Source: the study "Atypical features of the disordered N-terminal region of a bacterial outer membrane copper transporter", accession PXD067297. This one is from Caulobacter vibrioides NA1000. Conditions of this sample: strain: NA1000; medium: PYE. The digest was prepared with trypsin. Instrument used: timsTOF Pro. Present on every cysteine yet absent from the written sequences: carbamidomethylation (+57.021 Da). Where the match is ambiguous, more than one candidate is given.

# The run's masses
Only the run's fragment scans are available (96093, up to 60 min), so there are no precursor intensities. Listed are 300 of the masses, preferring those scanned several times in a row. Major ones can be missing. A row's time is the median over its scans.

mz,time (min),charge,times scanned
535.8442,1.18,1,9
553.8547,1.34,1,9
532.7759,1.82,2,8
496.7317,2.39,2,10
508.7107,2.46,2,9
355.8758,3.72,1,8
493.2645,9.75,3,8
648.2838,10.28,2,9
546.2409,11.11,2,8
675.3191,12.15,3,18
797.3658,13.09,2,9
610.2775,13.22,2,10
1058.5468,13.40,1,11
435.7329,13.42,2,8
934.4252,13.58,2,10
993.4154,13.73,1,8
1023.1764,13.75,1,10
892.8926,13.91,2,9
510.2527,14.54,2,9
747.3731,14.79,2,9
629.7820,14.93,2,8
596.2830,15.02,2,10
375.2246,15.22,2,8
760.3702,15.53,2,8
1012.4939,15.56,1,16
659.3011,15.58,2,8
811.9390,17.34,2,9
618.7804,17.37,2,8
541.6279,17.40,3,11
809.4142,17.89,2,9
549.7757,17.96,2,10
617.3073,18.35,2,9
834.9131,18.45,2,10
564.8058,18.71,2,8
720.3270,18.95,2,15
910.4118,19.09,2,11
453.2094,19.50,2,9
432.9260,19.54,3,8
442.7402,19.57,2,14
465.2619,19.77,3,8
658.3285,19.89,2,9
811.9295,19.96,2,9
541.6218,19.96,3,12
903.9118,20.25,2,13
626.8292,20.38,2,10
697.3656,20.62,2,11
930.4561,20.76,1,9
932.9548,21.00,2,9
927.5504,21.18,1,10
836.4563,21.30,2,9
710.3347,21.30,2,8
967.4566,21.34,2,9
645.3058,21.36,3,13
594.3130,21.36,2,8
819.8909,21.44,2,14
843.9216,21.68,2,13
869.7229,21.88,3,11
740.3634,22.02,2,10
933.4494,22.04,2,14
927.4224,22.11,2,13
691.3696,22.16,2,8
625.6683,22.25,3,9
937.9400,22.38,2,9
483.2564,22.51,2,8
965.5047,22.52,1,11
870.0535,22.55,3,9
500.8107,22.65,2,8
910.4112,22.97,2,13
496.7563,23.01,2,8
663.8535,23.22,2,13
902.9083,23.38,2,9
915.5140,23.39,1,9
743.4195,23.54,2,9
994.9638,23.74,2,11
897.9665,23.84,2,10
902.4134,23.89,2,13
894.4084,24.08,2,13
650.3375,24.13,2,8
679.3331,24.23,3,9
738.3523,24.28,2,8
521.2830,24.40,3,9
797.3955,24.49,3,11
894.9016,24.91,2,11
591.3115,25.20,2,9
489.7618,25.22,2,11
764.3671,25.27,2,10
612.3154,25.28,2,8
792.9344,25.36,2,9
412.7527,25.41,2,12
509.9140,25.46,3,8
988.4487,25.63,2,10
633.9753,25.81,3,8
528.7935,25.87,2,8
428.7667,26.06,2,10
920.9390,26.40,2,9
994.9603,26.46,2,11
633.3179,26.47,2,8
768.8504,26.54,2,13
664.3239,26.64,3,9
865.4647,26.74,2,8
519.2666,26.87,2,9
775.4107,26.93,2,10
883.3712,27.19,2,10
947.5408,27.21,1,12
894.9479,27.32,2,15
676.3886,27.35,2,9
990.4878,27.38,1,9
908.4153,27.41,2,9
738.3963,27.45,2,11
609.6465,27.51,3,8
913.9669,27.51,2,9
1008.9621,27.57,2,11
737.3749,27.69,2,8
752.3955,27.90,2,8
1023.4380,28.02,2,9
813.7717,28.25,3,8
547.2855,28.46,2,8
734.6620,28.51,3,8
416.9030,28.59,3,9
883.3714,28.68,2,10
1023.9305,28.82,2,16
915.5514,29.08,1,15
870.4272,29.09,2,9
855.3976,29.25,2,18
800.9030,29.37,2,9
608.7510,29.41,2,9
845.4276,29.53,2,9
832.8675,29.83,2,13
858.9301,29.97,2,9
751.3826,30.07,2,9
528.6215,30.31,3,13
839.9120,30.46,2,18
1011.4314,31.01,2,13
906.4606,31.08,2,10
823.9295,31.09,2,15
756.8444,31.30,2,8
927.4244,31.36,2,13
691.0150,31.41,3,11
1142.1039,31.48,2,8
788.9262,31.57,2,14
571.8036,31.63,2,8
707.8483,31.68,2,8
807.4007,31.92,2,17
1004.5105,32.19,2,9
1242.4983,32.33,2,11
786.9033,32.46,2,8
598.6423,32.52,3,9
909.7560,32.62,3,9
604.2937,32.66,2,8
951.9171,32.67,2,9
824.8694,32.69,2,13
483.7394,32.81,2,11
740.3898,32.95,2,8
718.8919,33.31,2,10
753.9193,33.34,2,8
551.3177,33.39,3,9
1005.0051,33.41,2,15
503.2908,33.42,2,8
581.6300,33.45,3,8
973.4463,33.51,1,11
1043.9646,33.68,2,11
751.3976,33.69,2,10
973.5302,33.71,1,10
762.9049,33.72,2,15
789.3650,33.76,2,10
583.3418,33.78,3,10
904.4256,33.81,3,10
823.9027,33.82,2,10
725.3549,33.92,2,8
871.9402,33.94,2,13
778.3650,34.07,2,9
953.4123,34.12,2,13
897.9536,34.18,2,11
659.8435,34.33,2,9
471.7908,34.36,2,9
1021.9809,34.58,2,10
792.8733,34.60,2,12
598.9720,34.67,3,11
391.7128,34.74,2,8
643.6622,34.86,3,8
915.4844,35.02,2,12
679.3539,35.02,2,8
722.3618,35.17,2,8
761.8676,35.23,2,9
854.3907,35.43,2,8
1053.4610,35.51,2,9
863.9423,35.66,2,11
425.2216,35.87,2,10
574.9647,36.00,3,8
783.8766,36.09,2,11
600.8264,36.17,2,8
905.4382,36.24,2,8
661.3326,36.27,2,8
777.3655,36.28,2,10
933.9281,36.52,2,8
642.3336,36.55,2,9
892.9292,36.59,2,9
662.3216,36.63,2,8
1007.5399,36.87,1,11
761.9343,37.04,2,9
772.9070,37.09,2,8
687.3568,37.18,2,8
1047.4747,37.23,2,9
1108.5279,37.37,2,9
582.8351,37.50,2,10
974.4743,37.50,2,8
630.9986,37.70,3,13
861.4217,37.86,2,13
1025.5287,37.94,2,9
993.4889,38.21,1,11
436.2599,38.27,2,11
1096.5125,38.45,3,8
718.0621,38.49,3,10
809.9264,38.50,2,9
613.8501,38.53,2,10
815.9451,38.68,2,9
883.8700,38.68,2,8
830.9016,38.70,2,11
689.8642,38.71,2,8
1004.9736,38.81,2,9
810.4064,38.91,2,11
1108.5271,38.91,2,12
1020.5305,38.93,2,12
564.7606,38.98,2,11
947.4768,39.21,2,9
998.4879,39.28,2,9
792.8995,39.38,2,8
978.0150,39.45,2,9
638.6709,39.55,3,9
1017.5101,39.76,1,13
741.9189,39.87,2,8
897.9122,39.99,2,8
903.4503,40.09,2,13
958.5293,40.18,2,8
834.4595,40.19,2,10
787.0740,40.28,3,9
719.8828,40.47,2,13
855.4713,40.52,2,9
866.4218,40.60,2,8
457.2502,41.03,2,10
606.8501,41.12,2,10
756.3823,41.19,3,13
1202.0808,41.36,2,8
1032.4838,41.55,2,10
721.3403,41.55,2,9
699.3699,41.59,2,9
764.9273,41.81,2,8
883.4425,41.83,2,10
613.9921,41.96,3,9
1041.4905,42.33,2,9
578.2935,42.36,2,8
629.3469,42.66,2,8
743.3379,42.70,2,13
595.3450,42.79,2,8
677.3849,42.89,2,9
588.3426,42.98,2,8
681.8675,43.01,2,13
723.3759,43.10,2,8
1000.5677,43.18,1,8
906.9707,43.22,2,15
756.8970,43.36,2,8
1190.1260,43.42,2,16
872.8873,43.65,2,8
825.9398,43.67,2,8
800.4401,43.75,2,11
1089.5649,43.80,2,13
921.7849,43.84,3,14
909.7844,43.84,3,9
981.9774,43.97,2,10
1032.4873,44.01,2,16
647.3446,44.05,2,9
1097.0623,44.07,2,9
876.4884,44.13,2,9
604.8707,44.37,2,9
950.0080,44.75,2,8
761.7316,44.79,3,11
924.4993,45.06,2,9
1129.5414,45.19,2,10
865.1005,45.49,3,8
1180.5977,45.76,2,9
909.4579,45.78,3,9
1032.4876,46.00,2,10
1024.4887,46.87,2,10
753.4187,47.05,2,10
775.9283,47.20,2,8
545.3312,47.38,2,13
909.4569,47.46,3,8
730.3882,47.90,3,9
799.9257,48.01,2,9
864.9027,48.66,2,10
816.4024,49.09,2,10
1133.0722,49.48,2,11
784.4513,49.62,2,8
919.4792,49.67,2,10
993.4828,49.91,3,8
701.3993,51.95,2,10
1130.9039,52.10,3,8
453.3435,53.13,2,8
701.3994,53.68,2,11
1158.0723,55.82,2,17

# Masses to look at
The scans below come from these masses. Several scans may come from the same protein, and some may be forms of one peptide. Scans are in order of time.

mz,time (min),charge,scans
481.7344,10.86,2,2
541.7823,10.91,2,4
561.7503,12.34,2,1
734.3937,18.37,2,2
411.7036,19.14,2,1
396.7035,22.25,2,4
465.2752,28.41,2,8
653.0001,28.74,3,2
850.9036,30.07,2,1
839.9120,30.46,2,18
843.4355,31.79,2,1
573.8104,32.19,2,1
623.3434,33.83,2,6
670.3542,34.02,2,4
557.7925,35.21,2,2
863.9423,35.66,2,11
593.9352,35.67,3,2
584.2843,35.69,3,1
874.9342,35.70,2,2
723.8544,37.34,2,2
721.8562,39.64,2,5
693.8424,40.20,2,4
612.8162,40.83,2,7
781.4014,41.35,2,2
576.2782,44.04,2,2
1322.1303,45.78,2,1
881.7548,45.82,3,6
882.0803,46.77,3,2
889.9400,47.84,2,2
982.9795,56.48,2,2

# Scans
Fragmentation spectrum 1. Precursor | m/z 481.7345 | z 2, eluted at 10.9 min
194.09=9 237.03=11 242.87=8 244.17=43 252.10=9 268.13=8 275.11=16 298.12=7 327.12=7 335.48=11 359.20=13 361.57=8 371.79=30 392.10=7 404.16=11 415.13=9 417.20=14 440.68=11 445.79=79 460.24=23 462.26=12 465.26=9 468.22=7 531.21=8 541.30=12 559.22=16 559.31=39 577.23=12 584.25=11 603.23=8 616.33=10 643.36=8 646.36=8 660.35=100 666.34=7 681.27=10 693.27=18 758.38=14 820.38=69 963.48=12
Marked peaks:
y2: 244.17
y3: 359.20
y4: 460.24
y5: 559.31
y6: 660.35
y7: 820.38
b4: 404.16
y5-H2O: 541.30
a3: 275.11
int. TVTD: 417.20
Best match: AACTVTDPK - 99%

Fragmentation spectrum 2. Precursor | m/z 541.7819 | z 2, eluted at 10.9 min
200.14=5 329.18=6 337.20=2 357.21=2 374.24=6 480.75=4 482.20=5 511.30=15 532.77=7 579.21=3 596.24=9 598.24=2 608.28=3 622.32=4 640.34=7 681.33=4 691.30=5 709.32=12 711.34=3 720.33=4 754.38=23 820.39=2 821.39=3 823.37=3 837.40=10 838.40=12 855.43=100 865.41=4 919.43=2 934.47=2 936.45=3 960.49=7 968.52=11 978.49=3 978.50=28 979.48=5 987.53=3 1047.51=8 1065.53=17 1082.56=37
Marked peaks:
y3: 374.24
y4: 511.30
y5: 640.34
y6: 754.38
y7: 855.43
y8: 968.52
b3: 329.18
b6: 709.32
b7: 823.37
b8: 936.45
y3-NH3: 357.21
y5-H2O: 622.32
y7-NH3: 838.40
b8-NH3: 919.43
a2: 200.14
a6: 681.33
precursor-H2O++: 532.77
precursor: 1082.56
int. TNEH: 482.20
Best match: NITNEHNIK - 99%

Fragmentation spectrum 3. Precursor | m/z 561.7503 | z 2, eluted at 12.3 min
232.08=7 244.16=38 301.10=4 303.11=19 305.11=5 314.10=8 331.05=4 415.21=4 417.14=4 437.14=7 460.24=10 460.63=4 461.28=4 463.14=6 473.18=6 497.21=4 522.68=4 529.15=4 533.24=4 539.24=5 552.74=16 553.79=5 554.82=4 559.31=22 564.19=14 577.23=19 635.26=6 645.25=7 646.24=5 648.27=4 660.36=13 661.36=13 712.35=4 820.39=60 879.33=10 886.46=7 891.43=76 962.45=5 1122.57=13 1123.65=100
Against scan 1, the neutral mass is about 160.03 Da heavier. Shared peaks include that scan's y2, y4, y5, y6 and y7. Moved by the same mass: scan 1's b4 to 564.19 (b5 here).
Marked peaks:
y2: 244.16
y4: 460.24
y5: 559.31
y6: 660.36
y7: 820.39
y8: 891.43
y9: 962.45
b2: 232.08
b3: 303.11
b4: 463.14
b5: 564.19
b8: 879.33
b6-H2O: 645.25
precursor-H2O++: 552.74
Best match: CAACTVTDPK - 99%

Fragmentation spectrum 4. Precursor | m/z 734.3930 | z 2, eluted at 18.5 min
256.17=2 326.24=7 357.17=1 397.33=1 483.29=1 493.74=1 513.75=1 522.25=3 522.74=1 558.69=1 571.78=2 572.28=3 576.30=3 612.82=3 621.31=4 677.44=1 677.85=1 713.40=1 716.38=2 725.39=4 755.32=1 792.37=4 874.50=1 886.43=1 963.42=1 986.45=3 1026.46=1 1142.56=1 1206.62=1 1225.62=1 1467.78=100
Marked peaks: nothing assigned
Best match: none found

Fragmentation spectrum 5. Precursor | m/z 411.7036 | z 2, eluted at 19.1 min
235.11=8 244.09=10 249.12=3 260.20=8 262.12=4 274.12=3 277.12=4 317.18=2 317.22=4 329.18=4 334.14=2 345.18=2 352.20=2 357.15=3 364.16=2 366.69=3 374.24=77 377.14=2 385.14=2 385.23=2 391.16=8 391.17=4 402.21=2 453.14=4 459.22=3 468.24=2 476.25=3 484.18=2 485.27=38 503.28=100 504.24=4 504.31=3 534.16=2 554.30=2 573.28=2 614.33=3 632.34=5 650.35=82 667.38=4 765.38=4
Marked peaks:
y2: 260.20
y3: 317.22
y4: 374.24
y5: 503.28
y6: 650.35
y7: 765.38
y5-H2O: 485.27
y6-H2O: 632.34
int. EGG: 244.09
int. FE-CO: 249.12
int. FE: 277.12
int. FEG: 334.14
int. FEGG: 391.16
Best match: GDFEGGLK - 99%

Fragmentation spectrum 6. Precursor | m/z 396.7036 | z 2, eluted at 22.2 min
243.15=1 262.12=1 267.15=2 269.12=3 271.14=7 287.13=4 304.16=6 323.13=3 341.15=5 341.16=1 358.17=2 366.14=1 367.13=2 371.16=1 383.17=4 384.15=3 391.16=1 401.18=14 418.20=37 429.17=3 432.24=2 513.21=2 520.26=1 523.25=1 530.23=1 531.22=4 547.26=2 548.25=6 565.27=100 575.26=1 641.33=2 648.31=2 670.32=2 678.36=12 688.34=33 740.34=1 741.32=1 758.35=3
Marked peaks: nothing assigned
Best match: no confident match

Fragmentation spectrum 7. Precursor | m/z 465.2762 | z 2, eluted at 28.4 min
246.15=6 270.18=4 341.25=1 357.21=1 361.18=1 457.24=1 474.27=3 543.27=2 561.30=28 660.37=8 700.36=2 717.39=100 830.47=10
Marked peaks:
y2: 246.15
y3: 361.18
y4: 474.27
y5: 561.30
y6: 660.37
y7: 717.39
y8: 830.47
b3: 270.18
y4-NH3: 457.24
y7-NH3: 700.36
int. IGVS: 357.21
Best match: VIGVSIDAR - 99%

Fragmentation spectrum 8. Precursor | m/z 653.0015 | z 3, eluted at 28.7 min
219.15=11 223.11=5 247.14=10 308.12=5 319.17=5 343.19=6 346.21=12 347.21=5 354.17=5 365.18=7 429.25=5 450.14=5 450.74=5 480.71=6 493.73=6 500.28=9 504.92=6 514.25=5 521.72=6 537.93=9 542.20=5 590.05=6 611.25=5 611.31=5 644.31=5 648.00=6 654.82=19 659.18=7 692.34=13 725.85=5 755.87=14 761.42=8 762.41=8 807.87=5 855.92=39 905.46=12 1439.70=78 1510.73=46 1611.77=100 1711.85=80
Marked peaks:
y6: 761.42
y12: 1439.70
y13: 1510.73
y13++: 755.87
y14: 1611.77
y14+++: 537.93
y15++: 855.92
y16++: 905.46
b2: 247.14
b3: 346.21
b4-H2O: 429.25
a2: 219.15
Best match: FVVTAGYSYAHTEIKDR - 90%

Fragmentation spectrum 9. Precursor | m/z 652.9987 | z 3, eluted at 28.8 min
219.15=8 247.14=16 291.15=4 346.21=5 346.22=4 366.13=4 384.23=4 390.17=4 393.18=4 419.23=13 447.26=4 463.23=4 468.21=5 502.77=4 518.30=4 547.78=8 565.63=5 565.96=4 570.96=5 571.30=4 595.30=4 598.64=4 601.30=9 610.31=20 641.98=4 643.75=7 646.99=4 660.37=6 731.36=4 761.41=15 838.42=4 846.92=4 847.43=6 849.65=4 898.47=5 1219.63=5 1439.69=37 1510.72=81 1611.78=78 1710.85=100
The same precursor as scan 8 and at about the same time. Recurring here: that scan's b2, b3, y6, y12, y13 and y14.
Marked peaks:
y5: 660.37
y6: 761.41
y7: 898.47
y10: 1219.63
y10++: 610.31
y12: 1439.69
y13: 1510.72
y14: 1611.78
y15: 1710.85
y15+++: 570.96
b2: 247.14
b3: 346.22
b4: 447.26
b5: 518.30
y10-H2O++: 601.30
y15-H2O++: 846.92
a2: 219.15
precursor-H2O+++: 646.99
int. TAGY: 393.18
Best match: FVVTAGYSYAHTEIKDR - 99%

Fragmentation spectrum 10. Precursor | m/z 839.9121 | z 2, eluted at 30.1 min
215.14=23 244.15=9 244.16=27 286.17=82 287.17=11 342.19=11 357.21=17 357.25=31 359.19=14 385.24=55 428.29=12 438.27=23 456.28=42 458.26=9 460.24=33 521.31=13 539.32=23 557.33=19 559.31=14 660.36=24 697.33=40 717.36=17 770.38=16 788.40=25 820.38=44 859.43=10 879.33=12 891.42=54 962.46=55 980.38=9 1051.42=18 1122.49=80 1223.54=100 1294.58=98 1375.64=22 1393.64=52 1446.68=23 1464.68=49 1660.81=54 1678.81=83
Relative to scan 3, the neutral mass is about 556.32 Da heavier. Shared peaks include that scan's y2, y4, y5, y6, y7, y8 and y9. Shifted by that mass: scan 3's b2 to 788.40 (b8 here), b3 to 859.43 (b9 here).
Marked peaks:
y2: 244.16
y3: 359.19
y4: 460.24
y5: 559.31
y6: 660.36
y7: 820.38
y8: 891.42
y9: 962.46
y10: 1122.49
y11: 1223.54
y12: 1294.58
y13: 1393.64
y13++: 697.33
y14: 1464.68
b2: 215.14
b3: 286.17
b4: 385.24
b5: 456.28
b6: 557.33
b7: 717.36
b8: 788.40
b9: 859.43
y13-H2O: 1375.64
y14-H2O: 1446.68
b5-H2O: 438.27
b6-H2O: 539.32
b8-H2O: 770.38
a4: 357.25
a5: 428.29
precursor: 1678.81
Best match: TLAVATCAACTVTDPK - 99%

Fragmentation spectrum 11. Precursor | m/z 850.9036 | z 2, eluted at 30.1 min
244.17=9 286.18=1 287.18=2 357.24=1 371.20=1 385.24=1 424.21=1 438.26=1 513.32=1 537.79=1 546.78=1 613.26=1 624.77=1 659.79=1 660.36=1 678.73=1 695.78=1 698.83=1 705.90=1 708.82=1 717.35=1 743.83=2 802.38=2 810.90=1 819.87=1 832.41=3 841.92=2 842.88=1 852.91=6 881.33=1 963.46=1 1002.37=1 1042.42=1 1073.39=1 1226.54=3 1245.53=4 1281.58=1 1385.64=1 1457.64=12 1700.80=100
Marked peaks:
y2: 244.17
y11: 1245.53
y14++: 743.83
b3: 286.18
b4: 385.24
b7: 717.35
b14: 1457.64
b5-H2O: 438.26
precursor: 1700.80
Best match: TLAVATCAACTVTDPK plus a sodium ion in place of a proton (+21.982 Da), site not determined - 40%

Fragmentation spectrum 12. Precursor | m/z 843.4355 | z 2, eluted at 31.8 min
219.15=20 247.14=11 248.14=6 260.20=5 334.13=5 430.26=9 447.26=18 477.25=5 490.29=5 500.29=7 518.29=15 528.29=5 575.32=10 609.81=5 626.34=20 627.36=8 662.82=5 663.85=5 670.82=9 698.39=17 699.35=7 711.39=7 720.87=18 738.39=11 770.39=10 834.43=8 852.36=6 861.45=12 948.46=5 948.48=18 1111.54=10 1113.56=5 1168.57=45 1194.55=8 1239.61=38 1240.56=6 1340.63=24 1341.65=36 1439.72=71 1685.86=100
Relative to scan 9, this peptide measures about 271.12 Da lighter. The peaks in common include scan 9's b2, b4 and b5. Moved by the same mass: that scan's y6 to 490.29 (y4 here), y7 to 627.36 (y5 here), y12 to 1168.57 (y10 here), y13 to 1239.61 (y11 here), y14 to 1340.63 (y12 here).
Marked peaks:
y2: 260.20
y4: 490.29
y5: 627.36
y6: 698.39
y7: 861.45
y8: 948.48
y9: 1111.54
y10: 1168.57
y11: 1239.61
y12: 1340.63
y12++: 670.82
y13: 1439.72
b2: 247.14
b4: 447.26
b5: 518.29
b6: 575.32
b7: 738.39
b14++: 770.39
b5-H2O: 500.29
a2: 219.15
precursor-H2O++: 834.43
precursor: 1685.86
Best match: FVVTAGYSYAHTEIK - 99%

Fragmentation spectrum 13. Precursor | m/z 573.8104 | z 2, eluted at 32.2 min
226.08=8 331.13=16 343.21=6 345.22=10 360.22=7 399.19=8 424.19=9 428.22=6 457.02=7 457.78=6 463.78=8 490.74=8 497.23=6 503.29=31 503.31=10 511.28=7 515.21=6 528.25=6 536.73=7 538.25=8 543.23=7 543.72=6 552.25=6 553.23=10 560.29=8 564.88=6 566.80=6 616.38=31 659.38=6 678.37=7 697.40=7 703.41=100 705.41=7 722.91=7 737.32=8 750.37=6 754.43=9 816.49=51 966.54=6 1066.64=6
Marked peaks:
y3: 345.22
y5: 503.29
y6: 616.38
y7: 703.41
y8: 816.49
b3: 331.13
y7-H2O++: 343.21
y9-H2O++: 463.78
Best match: SDQLSLTGGLR - 99%

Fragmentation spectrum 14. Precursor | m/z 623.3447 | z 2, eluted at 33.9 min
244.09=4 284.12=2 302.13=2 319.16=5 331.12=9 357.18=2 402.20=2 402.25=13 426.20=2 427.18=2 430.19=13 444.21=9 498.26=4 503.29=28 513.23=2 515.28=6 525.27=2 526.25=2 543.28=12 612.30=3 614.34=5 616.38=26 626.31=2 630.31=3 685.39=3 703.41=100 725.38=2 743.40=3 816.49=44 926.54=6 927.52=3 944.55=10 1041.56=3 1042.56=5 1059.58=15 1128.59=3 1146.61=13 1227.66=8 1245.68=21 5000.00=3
Compared with scan 13, the neutral mass is about 99.07 Da heavier. The peaks in common include scan 13's y5, y6, y7 and y8. Shifted by that mass: scan 13's b3 to 430.19 (b4 here).
Marked peaks:
y4: 402.25
y5: 503.29
y6: 616.38
y7: 703.41
y8: 816.49
y9: 944.55
y10: 1059.58
y11: 1146.61
b3: 302.13
b4: 430.19
b5: 543.28
b6: 630.31
b7: 743.40
y7-H2O: 685.39
y9-H2O: 926.54
y9-NH3: 927.52
y10-NH3: 1042.56
y11-H2O: 1128.59
b3-H2O: 284.12
b5-H2O: 525.27
b5-NH3: 526.25
b6-H2O: 612.30
b7-H2O: 725.38
a4: 402.20
a5: 515.28
precursor-H2O++: 614.34
precursor: 1245.68
int. DQ: 244.09
int. SDQ: 331.12
int. DQL: 357.18
int. SDQL: 444.21
Best match: VSDQLSLTGGLR - 99%

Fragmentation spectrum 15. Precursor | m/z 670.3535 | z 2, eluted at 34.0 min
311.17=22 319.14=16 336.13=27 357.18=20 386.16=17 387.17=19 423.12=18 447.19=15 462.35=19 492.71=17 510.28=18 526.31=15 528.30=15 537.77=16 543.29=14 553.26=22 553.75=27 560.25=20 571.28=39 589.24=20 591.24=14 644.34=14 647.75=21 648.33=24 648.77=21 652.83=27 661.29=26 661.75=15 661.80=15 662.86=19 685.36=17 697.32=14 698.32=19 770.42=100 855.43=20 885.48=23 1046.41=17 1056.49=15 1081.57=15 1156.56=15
Marked peaks:
y5: 526.31
y7: 770.42
b6-NH3: 553.26
Best match: ALVDGNPFPNAPK - 60%

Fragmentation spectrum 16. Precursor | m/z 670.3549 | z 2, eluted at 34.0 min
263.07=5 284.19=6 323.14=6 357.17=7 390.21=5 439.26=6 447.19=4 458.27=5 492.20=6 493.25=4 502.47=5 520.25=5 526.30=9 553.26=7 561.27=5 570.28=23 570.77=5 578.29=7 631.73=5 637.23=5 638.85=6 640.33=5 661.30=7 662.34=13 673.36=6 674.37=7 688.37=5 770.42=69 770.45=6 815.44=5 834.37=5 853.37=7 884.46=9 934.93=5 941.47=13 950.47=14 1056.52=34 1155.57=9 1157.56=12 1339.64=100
Marked peaks:
y5: 526.30
y6: 673.36
y7: 770.42
y8: 884.46
y9: 941.47
y10: 1056.52
y11: 1155.57
y11++: 578.29
b3: 284.19
b6: 570.28
y10-NH3++: 520.25
b6-NH3: 553.26
Best match: ALVDGNPFPNAPK - 99%

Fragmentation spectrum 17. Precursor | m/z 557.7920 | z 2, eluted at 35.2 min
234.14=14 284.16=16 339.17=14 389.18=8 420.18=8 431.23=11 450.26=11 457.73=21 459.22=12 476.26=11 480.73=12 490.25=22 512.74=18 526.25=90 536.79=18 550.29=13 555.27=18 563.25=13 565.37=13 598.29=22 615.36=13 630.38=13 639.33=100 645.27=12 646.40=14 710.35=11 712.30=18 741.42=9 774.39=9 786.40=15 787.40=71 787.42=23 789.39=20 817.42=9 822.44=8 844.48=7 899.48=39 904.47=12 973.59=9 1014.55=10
Marked peaks:
y4: 526.25
y5: 639.33
y6: 786.40
y7: 899.48
b4-NH3: 459.22
Best match: TNLFLYESK - 99%

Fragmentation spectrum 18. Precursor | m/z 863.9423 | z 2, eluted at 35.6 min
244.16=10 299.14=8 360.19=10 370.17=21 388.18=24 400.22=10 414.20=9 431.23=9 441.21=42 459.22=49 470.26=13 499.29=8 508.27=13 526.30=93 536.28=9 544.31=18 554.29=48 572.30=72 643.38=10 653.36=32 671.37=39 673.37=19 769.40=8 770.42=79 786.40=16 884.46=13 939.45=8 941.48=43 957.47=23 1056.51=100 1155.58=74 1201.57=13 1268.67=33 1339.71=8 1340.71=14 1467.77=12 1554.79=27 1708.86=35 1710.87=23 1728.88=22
Relative to scan 16, the neutral mass is about 387.17 Da heavier. The peaks in common include scan 16's y5, y6, y7, y8, y9, y10 and y11. Moved by the same mass: scan 16's b3 to 671.37 (b8 here), b6 to 957.47 (b11 here).
Marked peaks:
y2: 244.16
y5: 526.30
y6: 673.37
y7: 770.42
y8: 884.46
y9: 941.48
y10: 1056.51
y11: 1155.58
y12: 1268.67
y13: 1339.71
y15: 1467.77
y16: 1554.79
b5: 388.18
b6: 459.22
b7: 572.30
b8: 671.37
b9: 786.40
b11: 957.47
b13: 1201.57
y16-NH3++: 769.40
b4-H2O: 299.14
b5-H2O: 370.17
b6-H2O: 441.21
b7-H2O: 554.29
b8-H2O: 653.36
b11-H2O: 939.45
a5: 360.19
a6: 431.23
a7: 544.31
a8: 643.38
y13 13C: 1340.71
Best match: TASGAALVDGNPFPNAPK - 99%

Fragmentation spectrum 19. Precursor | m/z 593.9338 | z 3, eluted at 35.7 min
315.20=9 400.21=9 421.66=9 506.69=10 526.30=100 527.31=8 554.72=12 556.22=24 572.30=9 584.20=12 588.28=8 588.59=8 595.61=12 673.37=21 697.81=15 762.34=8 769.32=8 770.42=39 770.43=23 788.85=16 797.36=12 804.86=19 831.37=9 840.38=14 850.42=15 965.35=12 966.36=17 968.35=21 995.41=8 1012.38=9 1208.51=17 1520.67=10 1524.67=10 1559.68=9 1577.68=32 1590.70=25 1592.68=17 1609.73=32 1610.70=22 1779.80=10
Marked peaks:
y3: 315.20
y5: 526.30
y6: 673.37
y7: 770.42
y15: 1520.67
b7: 572.30
Best match: TASGAALVDGNPFPNAPK + an iron(III) ion in place of three protons (+52.911 Da) (site open) - 40%

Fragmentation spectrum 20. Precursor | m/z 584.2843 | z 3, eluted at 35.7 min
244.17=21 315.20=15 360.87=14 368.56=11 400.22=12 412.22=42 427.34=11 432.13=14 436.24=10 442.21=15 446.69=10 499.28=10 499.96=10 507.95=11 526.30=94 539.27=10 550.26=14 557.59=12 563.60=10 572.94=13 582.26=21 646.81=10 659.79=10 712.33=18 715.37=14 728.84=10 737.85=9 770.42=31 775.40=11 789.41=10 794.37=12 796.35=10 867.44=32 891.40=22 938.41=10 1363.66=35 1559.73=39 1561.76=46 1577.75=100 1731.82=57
Marked peaks:
y2: 244.17
y3: 315.20
y5: 526.30
y7: 770.42
y12++: 646.81
y13: 1363.66
y4-NH3: 412.22
y8-NH3: 867.44
y15-NH3++: 737.85
Best match: TASGAALVDGNPFPNAPK, carrying an aluminium ion in place of three protons (+23.958 Da) at an undetermined site - 40%

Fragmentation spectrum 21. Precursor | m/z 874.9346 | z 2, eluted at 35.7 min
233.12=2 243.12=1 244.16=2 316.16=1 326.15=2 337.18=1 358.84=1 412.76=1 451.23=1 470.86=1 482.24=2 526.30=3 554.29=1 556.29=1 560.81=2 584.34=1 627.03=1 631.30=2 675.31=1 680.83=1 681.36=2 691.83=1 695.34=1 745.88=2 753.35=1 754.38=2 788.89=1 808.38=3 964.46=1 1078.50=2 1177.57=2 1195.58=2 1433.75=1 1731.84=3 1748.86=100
Marked peaks: nothing assigned
Best match: no confident match

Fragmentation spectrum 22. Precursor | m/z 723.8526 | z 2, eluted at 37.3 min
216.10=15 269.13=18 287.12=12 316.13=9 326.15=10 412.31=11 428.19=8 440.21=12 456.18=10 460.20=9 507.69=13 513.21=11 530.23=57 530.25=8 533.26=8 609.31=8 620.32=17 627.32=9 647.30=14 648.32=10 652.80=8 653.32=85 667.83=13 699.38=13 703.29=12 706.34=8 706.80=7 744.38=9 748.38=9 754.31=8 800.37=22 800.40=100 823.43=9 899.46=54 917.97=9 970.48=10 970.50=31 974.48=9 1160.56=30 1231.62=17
Marked peaks:
y6: 653.32
y7: 800.40
y8: 899.46
y9: 970.50
y10: 1160.56
y11: 1231.62
b2: 216.10
b3-H2O: 269.13
b5-H2O: 530.23
Best match: NTAW[Trp->Kynurenin]AVFGQASYK - 90%

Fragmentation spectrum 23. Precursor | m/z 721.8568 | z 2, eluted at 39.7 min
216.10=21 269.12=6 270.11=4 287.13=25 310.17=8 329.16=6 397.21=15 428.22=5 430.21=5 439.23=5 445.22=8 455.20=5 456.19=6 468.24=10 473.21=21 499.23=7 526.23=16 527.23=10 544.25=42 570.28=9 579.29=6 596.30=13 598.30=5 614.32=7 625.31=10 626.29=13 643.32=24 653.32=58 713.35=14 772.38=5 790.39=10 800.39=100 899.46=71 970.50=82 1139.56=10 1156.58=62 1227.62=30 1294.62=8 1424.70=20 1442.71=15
Against scan 22, the neutral mass is about 3.99 Da lighter. Shared peaks include that scan's b2, y6, y7, y8 and y9. Moved by the same mass: scan 22's y10 to 1156.58, y11 to 1227.62.
Marked peaks:
y2: 310.17
y3: 397.21
y4: 468.24
y5: 596.30
y6: 653.32
y7: 800.39
y8: 899.46
y9: 970.50
y10: 1156.58
y11: 1227.62
b2: 216.10
b3: 287.13
b4: 473.21
b5: 544.25
b6: 643.32
b7: 790.39
y10-NH3: 1139.56
y10-NH3++: 570.28
b3-H2O: 269.12
b3-NH3: 270.11
b4-H2O: 455.20
b4-NH3: 456.19
b5-NH3: 527.23
b6-H2O: 625.31
b6-NH3: 626.29
b7-H2O: 772.38
a4: 445.22
precursor: 1442.71
int. AWA: 329.16
int. TAWA: 430.21
Best match: NTAWAVFGQASYK - 99%

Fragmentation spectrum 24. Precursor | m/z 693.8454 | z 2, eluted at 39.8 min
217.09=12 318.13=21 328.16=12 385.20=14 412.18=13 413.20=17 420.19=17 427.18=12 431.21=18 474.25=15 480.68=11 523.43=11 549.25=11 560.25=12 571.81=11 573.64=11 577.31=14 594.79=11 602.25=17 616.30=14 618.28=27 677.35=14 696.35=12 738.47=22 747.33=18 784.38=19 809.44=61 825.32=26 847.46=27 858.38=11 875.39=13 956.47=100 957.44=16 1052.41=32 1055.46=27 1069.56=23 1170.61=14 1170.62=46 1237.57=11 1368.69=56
Marked peaks:
y7: 809.44
y8: 956.47
y9: 1069.56
y10: 1170.61
b3: 318.13
b4: 431.21
b4-H2O: 413.20
b5-H2O: 560.25
Best match: SETIM[Oxidation]SYELGLK - 90%

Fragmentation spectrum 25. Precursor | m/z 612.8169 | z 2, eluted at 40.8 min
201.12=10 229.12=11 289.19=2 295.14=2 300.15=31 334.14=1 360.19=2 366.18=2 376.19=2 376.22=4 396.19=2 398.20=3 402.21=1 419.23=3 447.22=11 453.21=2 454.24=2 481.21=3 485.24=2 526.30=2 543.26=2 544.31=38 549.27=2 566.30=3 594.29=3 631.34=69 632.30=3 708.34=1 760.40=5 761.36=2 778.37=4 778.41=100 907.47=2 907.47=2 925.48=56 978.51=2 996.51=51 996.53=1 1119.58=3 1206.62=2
Marked peaks:
y3: 289.19
y4: 376.22
y6: 544.31
y7: 631.34
y8: 778.41
y9: 925.48
y10: 996.51
b2: 229.12
b3: 300.15
b4: 447.22
b5: 594.29
b7: 778.37
y6-H2O: 526.30
y8-H2O: 760.40
y9-H2O: 907.47
y9-H2O++: 454.24
y10-H2O: 978.51
a2: 201.12
a5: 566.30
int. FF: 295.14
int. AFF: 366.18
int. PASAA: 398.20
int. AFFS: 453.21
Best match: DIAFFSPASAAK - 99%

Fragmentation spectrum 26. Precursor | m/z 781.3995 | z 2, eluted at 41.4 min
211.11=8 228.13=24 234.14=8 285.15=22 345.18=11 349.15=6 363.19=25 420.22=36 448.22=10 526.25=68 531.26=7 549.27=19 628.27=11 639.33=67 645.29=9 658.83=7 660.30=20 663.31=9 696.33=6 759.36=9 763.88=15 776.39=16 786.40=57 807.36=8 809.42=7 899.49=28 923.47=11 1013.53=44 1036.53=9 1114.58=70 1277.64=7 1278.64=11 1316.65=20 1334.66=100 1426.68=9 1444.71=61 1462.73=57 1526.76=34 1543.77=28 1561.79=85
Against scan 17, the neutral mass is about 447.21 Da heavier. Shared peaks include scan 17's y4, y5, y6 and y7.
Marked peaks:
y2: 234.14
y3: 363.19
y4: 526.25
y5: 639.33
y6: 786.40
y7: 899.49
y8: 1013.53
y9: 1114.58
y10: 1277.64
y11: 1334.66
y12: 1462.73
b2: 228.13
b3: 285.15
b4: 448.22
b5: 549.27
b6: 663.31
b7: 776.39
b8: 923.47
y3-H2O: 345.18
y11-H2O: 1316.65
y11-H2O++: 658.83
y12-H2O: 1444.71
b2-NH3: 211.11
b5-H2O: 531.26
b7-NH3: 759.36
a4: 420.22
precursor: 1561.79
int. QGY: 349.15
y10 13C: 1278.64
Best match: VQGYTNLFLYESK - 99%

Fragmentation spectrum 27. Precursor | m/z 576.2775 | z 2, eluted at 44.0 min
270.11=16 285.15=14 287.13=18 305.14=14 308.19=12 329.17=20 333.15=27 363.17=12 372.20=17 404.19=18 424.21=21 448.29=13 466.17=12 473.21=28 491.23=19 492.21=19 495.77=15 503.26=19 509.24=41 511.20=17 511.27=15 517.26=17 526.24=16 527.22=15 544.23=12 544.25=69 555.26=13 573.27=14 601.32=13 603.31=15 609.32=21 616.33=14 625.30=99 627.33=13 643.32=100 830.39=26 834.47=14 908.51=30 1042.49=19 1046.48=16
Compared with scan 23, this peptide measures about 291.16 Da lighter. Shared peaks include that scan's b3, b4, b5 and b6. Shifted by that mass: scan 23's y5 to 305.14 (y3 here), y7 to 509.24 (y5 here).
Marked peaks:
y3: 305.14
y5: 509.24
b3: 287.13
b4: 473.21
b5: 544.25
b6: 643.32
y5-H2O: 491.23
y5-NH3: 492.21
b3-NH3: 270.11
b5-H2O: 526.24
b5-NH3: 527.22
b6-H2O: 625.30
int. FGQ: 333.15
int. FGQA: 404.19
Best match: NTAWAVFGQAS - 99%

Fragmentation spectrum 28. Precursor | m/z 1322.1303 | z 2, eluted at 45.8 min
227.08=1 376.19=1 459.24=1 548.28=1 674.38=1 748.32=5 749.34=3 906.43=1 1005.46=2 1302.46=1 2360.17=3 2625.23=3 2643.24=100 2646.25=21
Marked peaks:
y3: 376.19
y8: 748.32
y11: 1005.46
b9-NH3: 906.43
precursor: 2643.24
Best match: LNGAVFAYSIDDPQFSAVGGGSNSNR - 60%

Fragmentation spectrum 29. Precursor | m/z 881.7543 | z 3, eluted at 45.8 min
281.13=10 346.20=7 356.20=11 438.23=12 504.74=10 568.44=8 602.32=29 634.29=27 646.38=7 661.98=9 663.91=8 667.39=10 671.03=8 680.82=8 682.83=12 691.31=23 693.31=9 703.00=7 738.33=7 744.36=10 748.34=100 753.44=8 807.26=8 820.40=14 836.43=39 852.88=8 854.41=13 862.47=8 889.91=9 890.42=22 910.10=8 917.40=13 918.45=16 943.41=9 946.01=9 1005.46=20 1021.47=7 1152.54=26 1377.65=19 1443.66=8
Marked peaks:
y6: 634.29
y7: 691.31
y8: 748.34
y10: 918.45
y11: 1005.46
y12: 1152.54
y14: 1377.65
y20++: 1021.47
b4: 356.20
b6: 602.32
b8: 836.43
y14-NH3++: 680.82
y15-NH3++: 738.33
b5-NH3: 438.23
Best match: LNGAVFAYSIDDPQFSAVGGGSNSNR - 90%

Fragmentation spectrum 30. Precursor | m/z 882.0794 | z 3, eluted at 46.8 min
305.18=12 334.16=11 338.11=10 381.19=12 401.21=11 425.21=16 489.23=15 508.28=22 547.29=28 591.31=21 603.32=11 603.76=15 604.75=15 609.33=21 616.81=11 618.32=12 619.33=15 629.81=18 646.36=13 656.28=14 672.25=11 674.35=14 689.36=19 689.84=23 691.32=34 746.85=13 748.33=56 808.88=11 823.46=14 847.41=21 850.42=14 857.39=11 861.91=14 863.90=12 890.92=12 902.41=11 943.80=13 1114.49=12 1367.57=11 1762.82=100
Marked peaks:
y7: 691.32
y8: 748.33
y9: 847.41
y15++: 746.85
b6: 603.32
b7: 674.35
a7: 646.36
Best match: LN[Deamidated]GAVFAYSIDDPQFSAVGGGSNSNR - 55%

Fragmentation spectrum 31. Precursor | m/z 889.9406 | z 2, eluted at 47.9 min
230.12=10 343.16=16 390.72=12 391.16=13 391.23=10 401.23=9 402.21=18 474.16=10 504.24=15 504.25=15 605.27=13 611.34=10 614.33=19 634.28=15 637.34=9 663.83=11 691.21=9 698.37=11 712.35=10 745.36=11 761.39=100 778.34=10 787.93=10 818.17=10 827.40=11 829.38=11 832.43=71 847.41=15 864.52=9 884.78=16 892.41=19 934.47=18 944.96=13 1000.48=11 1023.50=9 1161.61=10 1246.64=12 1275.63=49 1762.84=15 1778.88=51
Marked peaks:
y5: 614.33
y6: 761.39
y7: 832.43
y11: 1275.63
b5: 504.24
b8-NH3: 829.38
b10-H2O: 1000.48
precursor: 1778.88
int. N[Deamidated]NL: 343.16
Best match: GAIDFN[Deamidated]NLTAFVNEPR - 20%; else GAIDFNN[Deamidated]LTAFVNEPR - 10%
The doubt is over which residue is modified.

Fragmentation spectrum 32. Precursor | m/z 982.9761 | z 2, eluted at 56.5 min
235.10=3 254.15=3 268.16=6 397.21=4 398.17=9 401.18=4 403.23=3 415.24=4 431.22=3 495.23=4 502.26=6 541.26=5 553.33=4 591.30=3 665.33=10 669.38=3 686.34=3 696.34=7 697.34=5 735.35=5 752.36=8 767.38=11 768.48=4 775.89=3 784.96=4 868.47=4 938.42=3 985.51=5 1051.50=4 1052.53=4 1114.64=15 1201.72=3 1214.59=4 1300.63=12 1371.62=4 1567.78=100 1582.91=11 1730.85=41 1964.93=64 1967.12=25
Marked peaks:
y5: 696.34
y6: 767.38
y11: 1300.63
y12++: 686.34
y14: 1567.78
y15: 1730.85
b3: 398.17
b4: 495.23
b6: 665.33
b7: 752.36
b9: 938.42
b10: 1051.50
y14-NH3++: 775.89
precursor: 1964.93
int. PVASGE: 541.26
Best match: YAYPVASGELFAFTDWK - 99%

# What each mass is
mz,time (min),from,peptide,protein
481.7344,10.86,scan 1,AACTVTDPK,TonB-dependent receptor (A0A0H3C9P0)
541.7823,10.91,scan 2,NITNEHNIK,TonB-dependent receptor (A0A0H3C9P0)
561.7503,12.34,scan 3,CAACTVTDPK,TonB-dependent receptor (A0A0H3C9P0)
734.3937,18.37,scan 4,not assigned,-
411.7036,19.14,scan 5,GDFEGGLK,TonB-dependent receptor (A0A0H3C9P0)
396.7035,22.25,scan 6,not assigned,-
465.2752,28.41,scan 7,VIGVSIDAR,TonB-dependent receptor (A0A0H3C9P0)
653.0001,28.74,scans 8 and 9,FVVTAGYSYAHTEIKDR,TonB-dependent receptor (A0A0H3C9P0)
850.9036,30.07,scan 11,TLAVATCAACTVTDPK with a sodium ion in place of a proton (+21.982 Da); the site is not settled (only a guess),"TonB-dependent receptor (A0A0H3C9P0), if the peptide is right"
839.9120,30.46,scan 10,TLAVATCAACTVTDPK,TonB-dependent receptor (A0A0H3C9P0)
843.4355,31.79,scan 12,FVVTAGYSYAHTEIK,TonB-dependent receptor (A0A0H3C9P0)
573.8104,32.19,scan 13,SDQLSLTGGLR,TonB-dependent receptor (A0A0H3C9P0)
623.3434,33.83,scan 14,VSDQLSLTGGLR,TonB-dependent receptor (A0A0H3C9P0)
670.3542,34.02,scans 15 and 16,ALVDGNPFPNAPK,TonB-dependent receptor (A0A0H3C9P0)
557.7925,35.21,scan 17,TNLFLYESK,TonB-dependent receptor (A0A0H3C9P0)
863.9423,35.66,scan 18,TASGAALVDGNPFPNAPK,TonB-dependent receptor (A0A0H3C9P0)
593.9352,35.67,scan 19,TASGAALVDGNPFPNAPK + an iron(III) ion in place of three protons (+52.911 Da) (site open) (only a guess),"TonB-dependent receptor (A0A0H3C9P0), if the peptide is right"
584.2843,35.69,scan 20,"TASGAALVDGNPFPNAPK plus an aluminium ion in place of three protons (+23.958 Da), site not determined (only a guess)","TonB-dependent receptor (A0A0H3C9P0), if the peptide is right"
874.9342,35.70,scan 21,not assigned,-
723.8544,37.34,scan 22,NTAW[Trp->Kynurenin]AVFGQASYK,TonB-dependent receptor (A0A0H3C9P0)
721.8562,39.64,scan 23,NTAWAVFGQASYK,TonB-dependent receptor (A0A0H3C9P0)
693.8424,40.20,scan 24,SETIM[Oxidation]SYELGLK,TonB-dependent receptor (A0A0H3C9P0)
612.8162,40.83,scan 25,DIAFFSPASAAK,TonB-dependent receptor (A0A0H3C9P0)
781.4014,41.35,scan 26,VQGYTNLFLYESK,TonB-dependent receptor (A0A0H3C9P0)
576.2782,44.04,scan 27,NTAWAVFGQAS,TonB-dependent receptor (A0A0H3C9P0)
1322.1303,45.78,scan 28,LNGAVFAYSIDDPQFSAVGGGSNSNR (uncertain),"TonB-dependent receptor (A0A0H3C9P0), if the peptide is right"
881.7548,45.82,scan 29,LNGAVFAYSIDDPQFSAVGGGSNSNR,TonB-dependent receptor (A0A0H3C9P0)
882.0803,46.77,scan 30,LN[Deamidated]GAVFAYSIDDPQFSAVGGGSNSNR (uncertain),"TonB-dependent receptor (A0A0H3C9P0), if the peptide is right"
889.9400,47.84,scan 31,GAIDFN[Deamidated]NLTAFVNEPR (only a guess),"TonB-dependent receptor (A0A0H3C9P0), if the peptide is right"
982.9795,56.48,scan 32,YAYPVASGELFAFTDWK,TonB-dependent receptor (A0A0H3C9P0)

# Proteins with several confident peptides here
- Scans 1, 2, 3, 5, 7, 8, 9, 10, 12, 13, 14, 16, 17, 18, 22, 23, 24, 25, 26, 27, 29 and 32: 20 peptides of TonB-dependent receptor (CCNA_02048, A0A0H3C9P0). These scans cover residues 407-431, 491-514, 524-549, 573-623, 632-661, 667-674, 692-700 and 717-725 of its 726 residues. Scans 11, 15, 19, 20, 28, 30 and 31 may belong here too.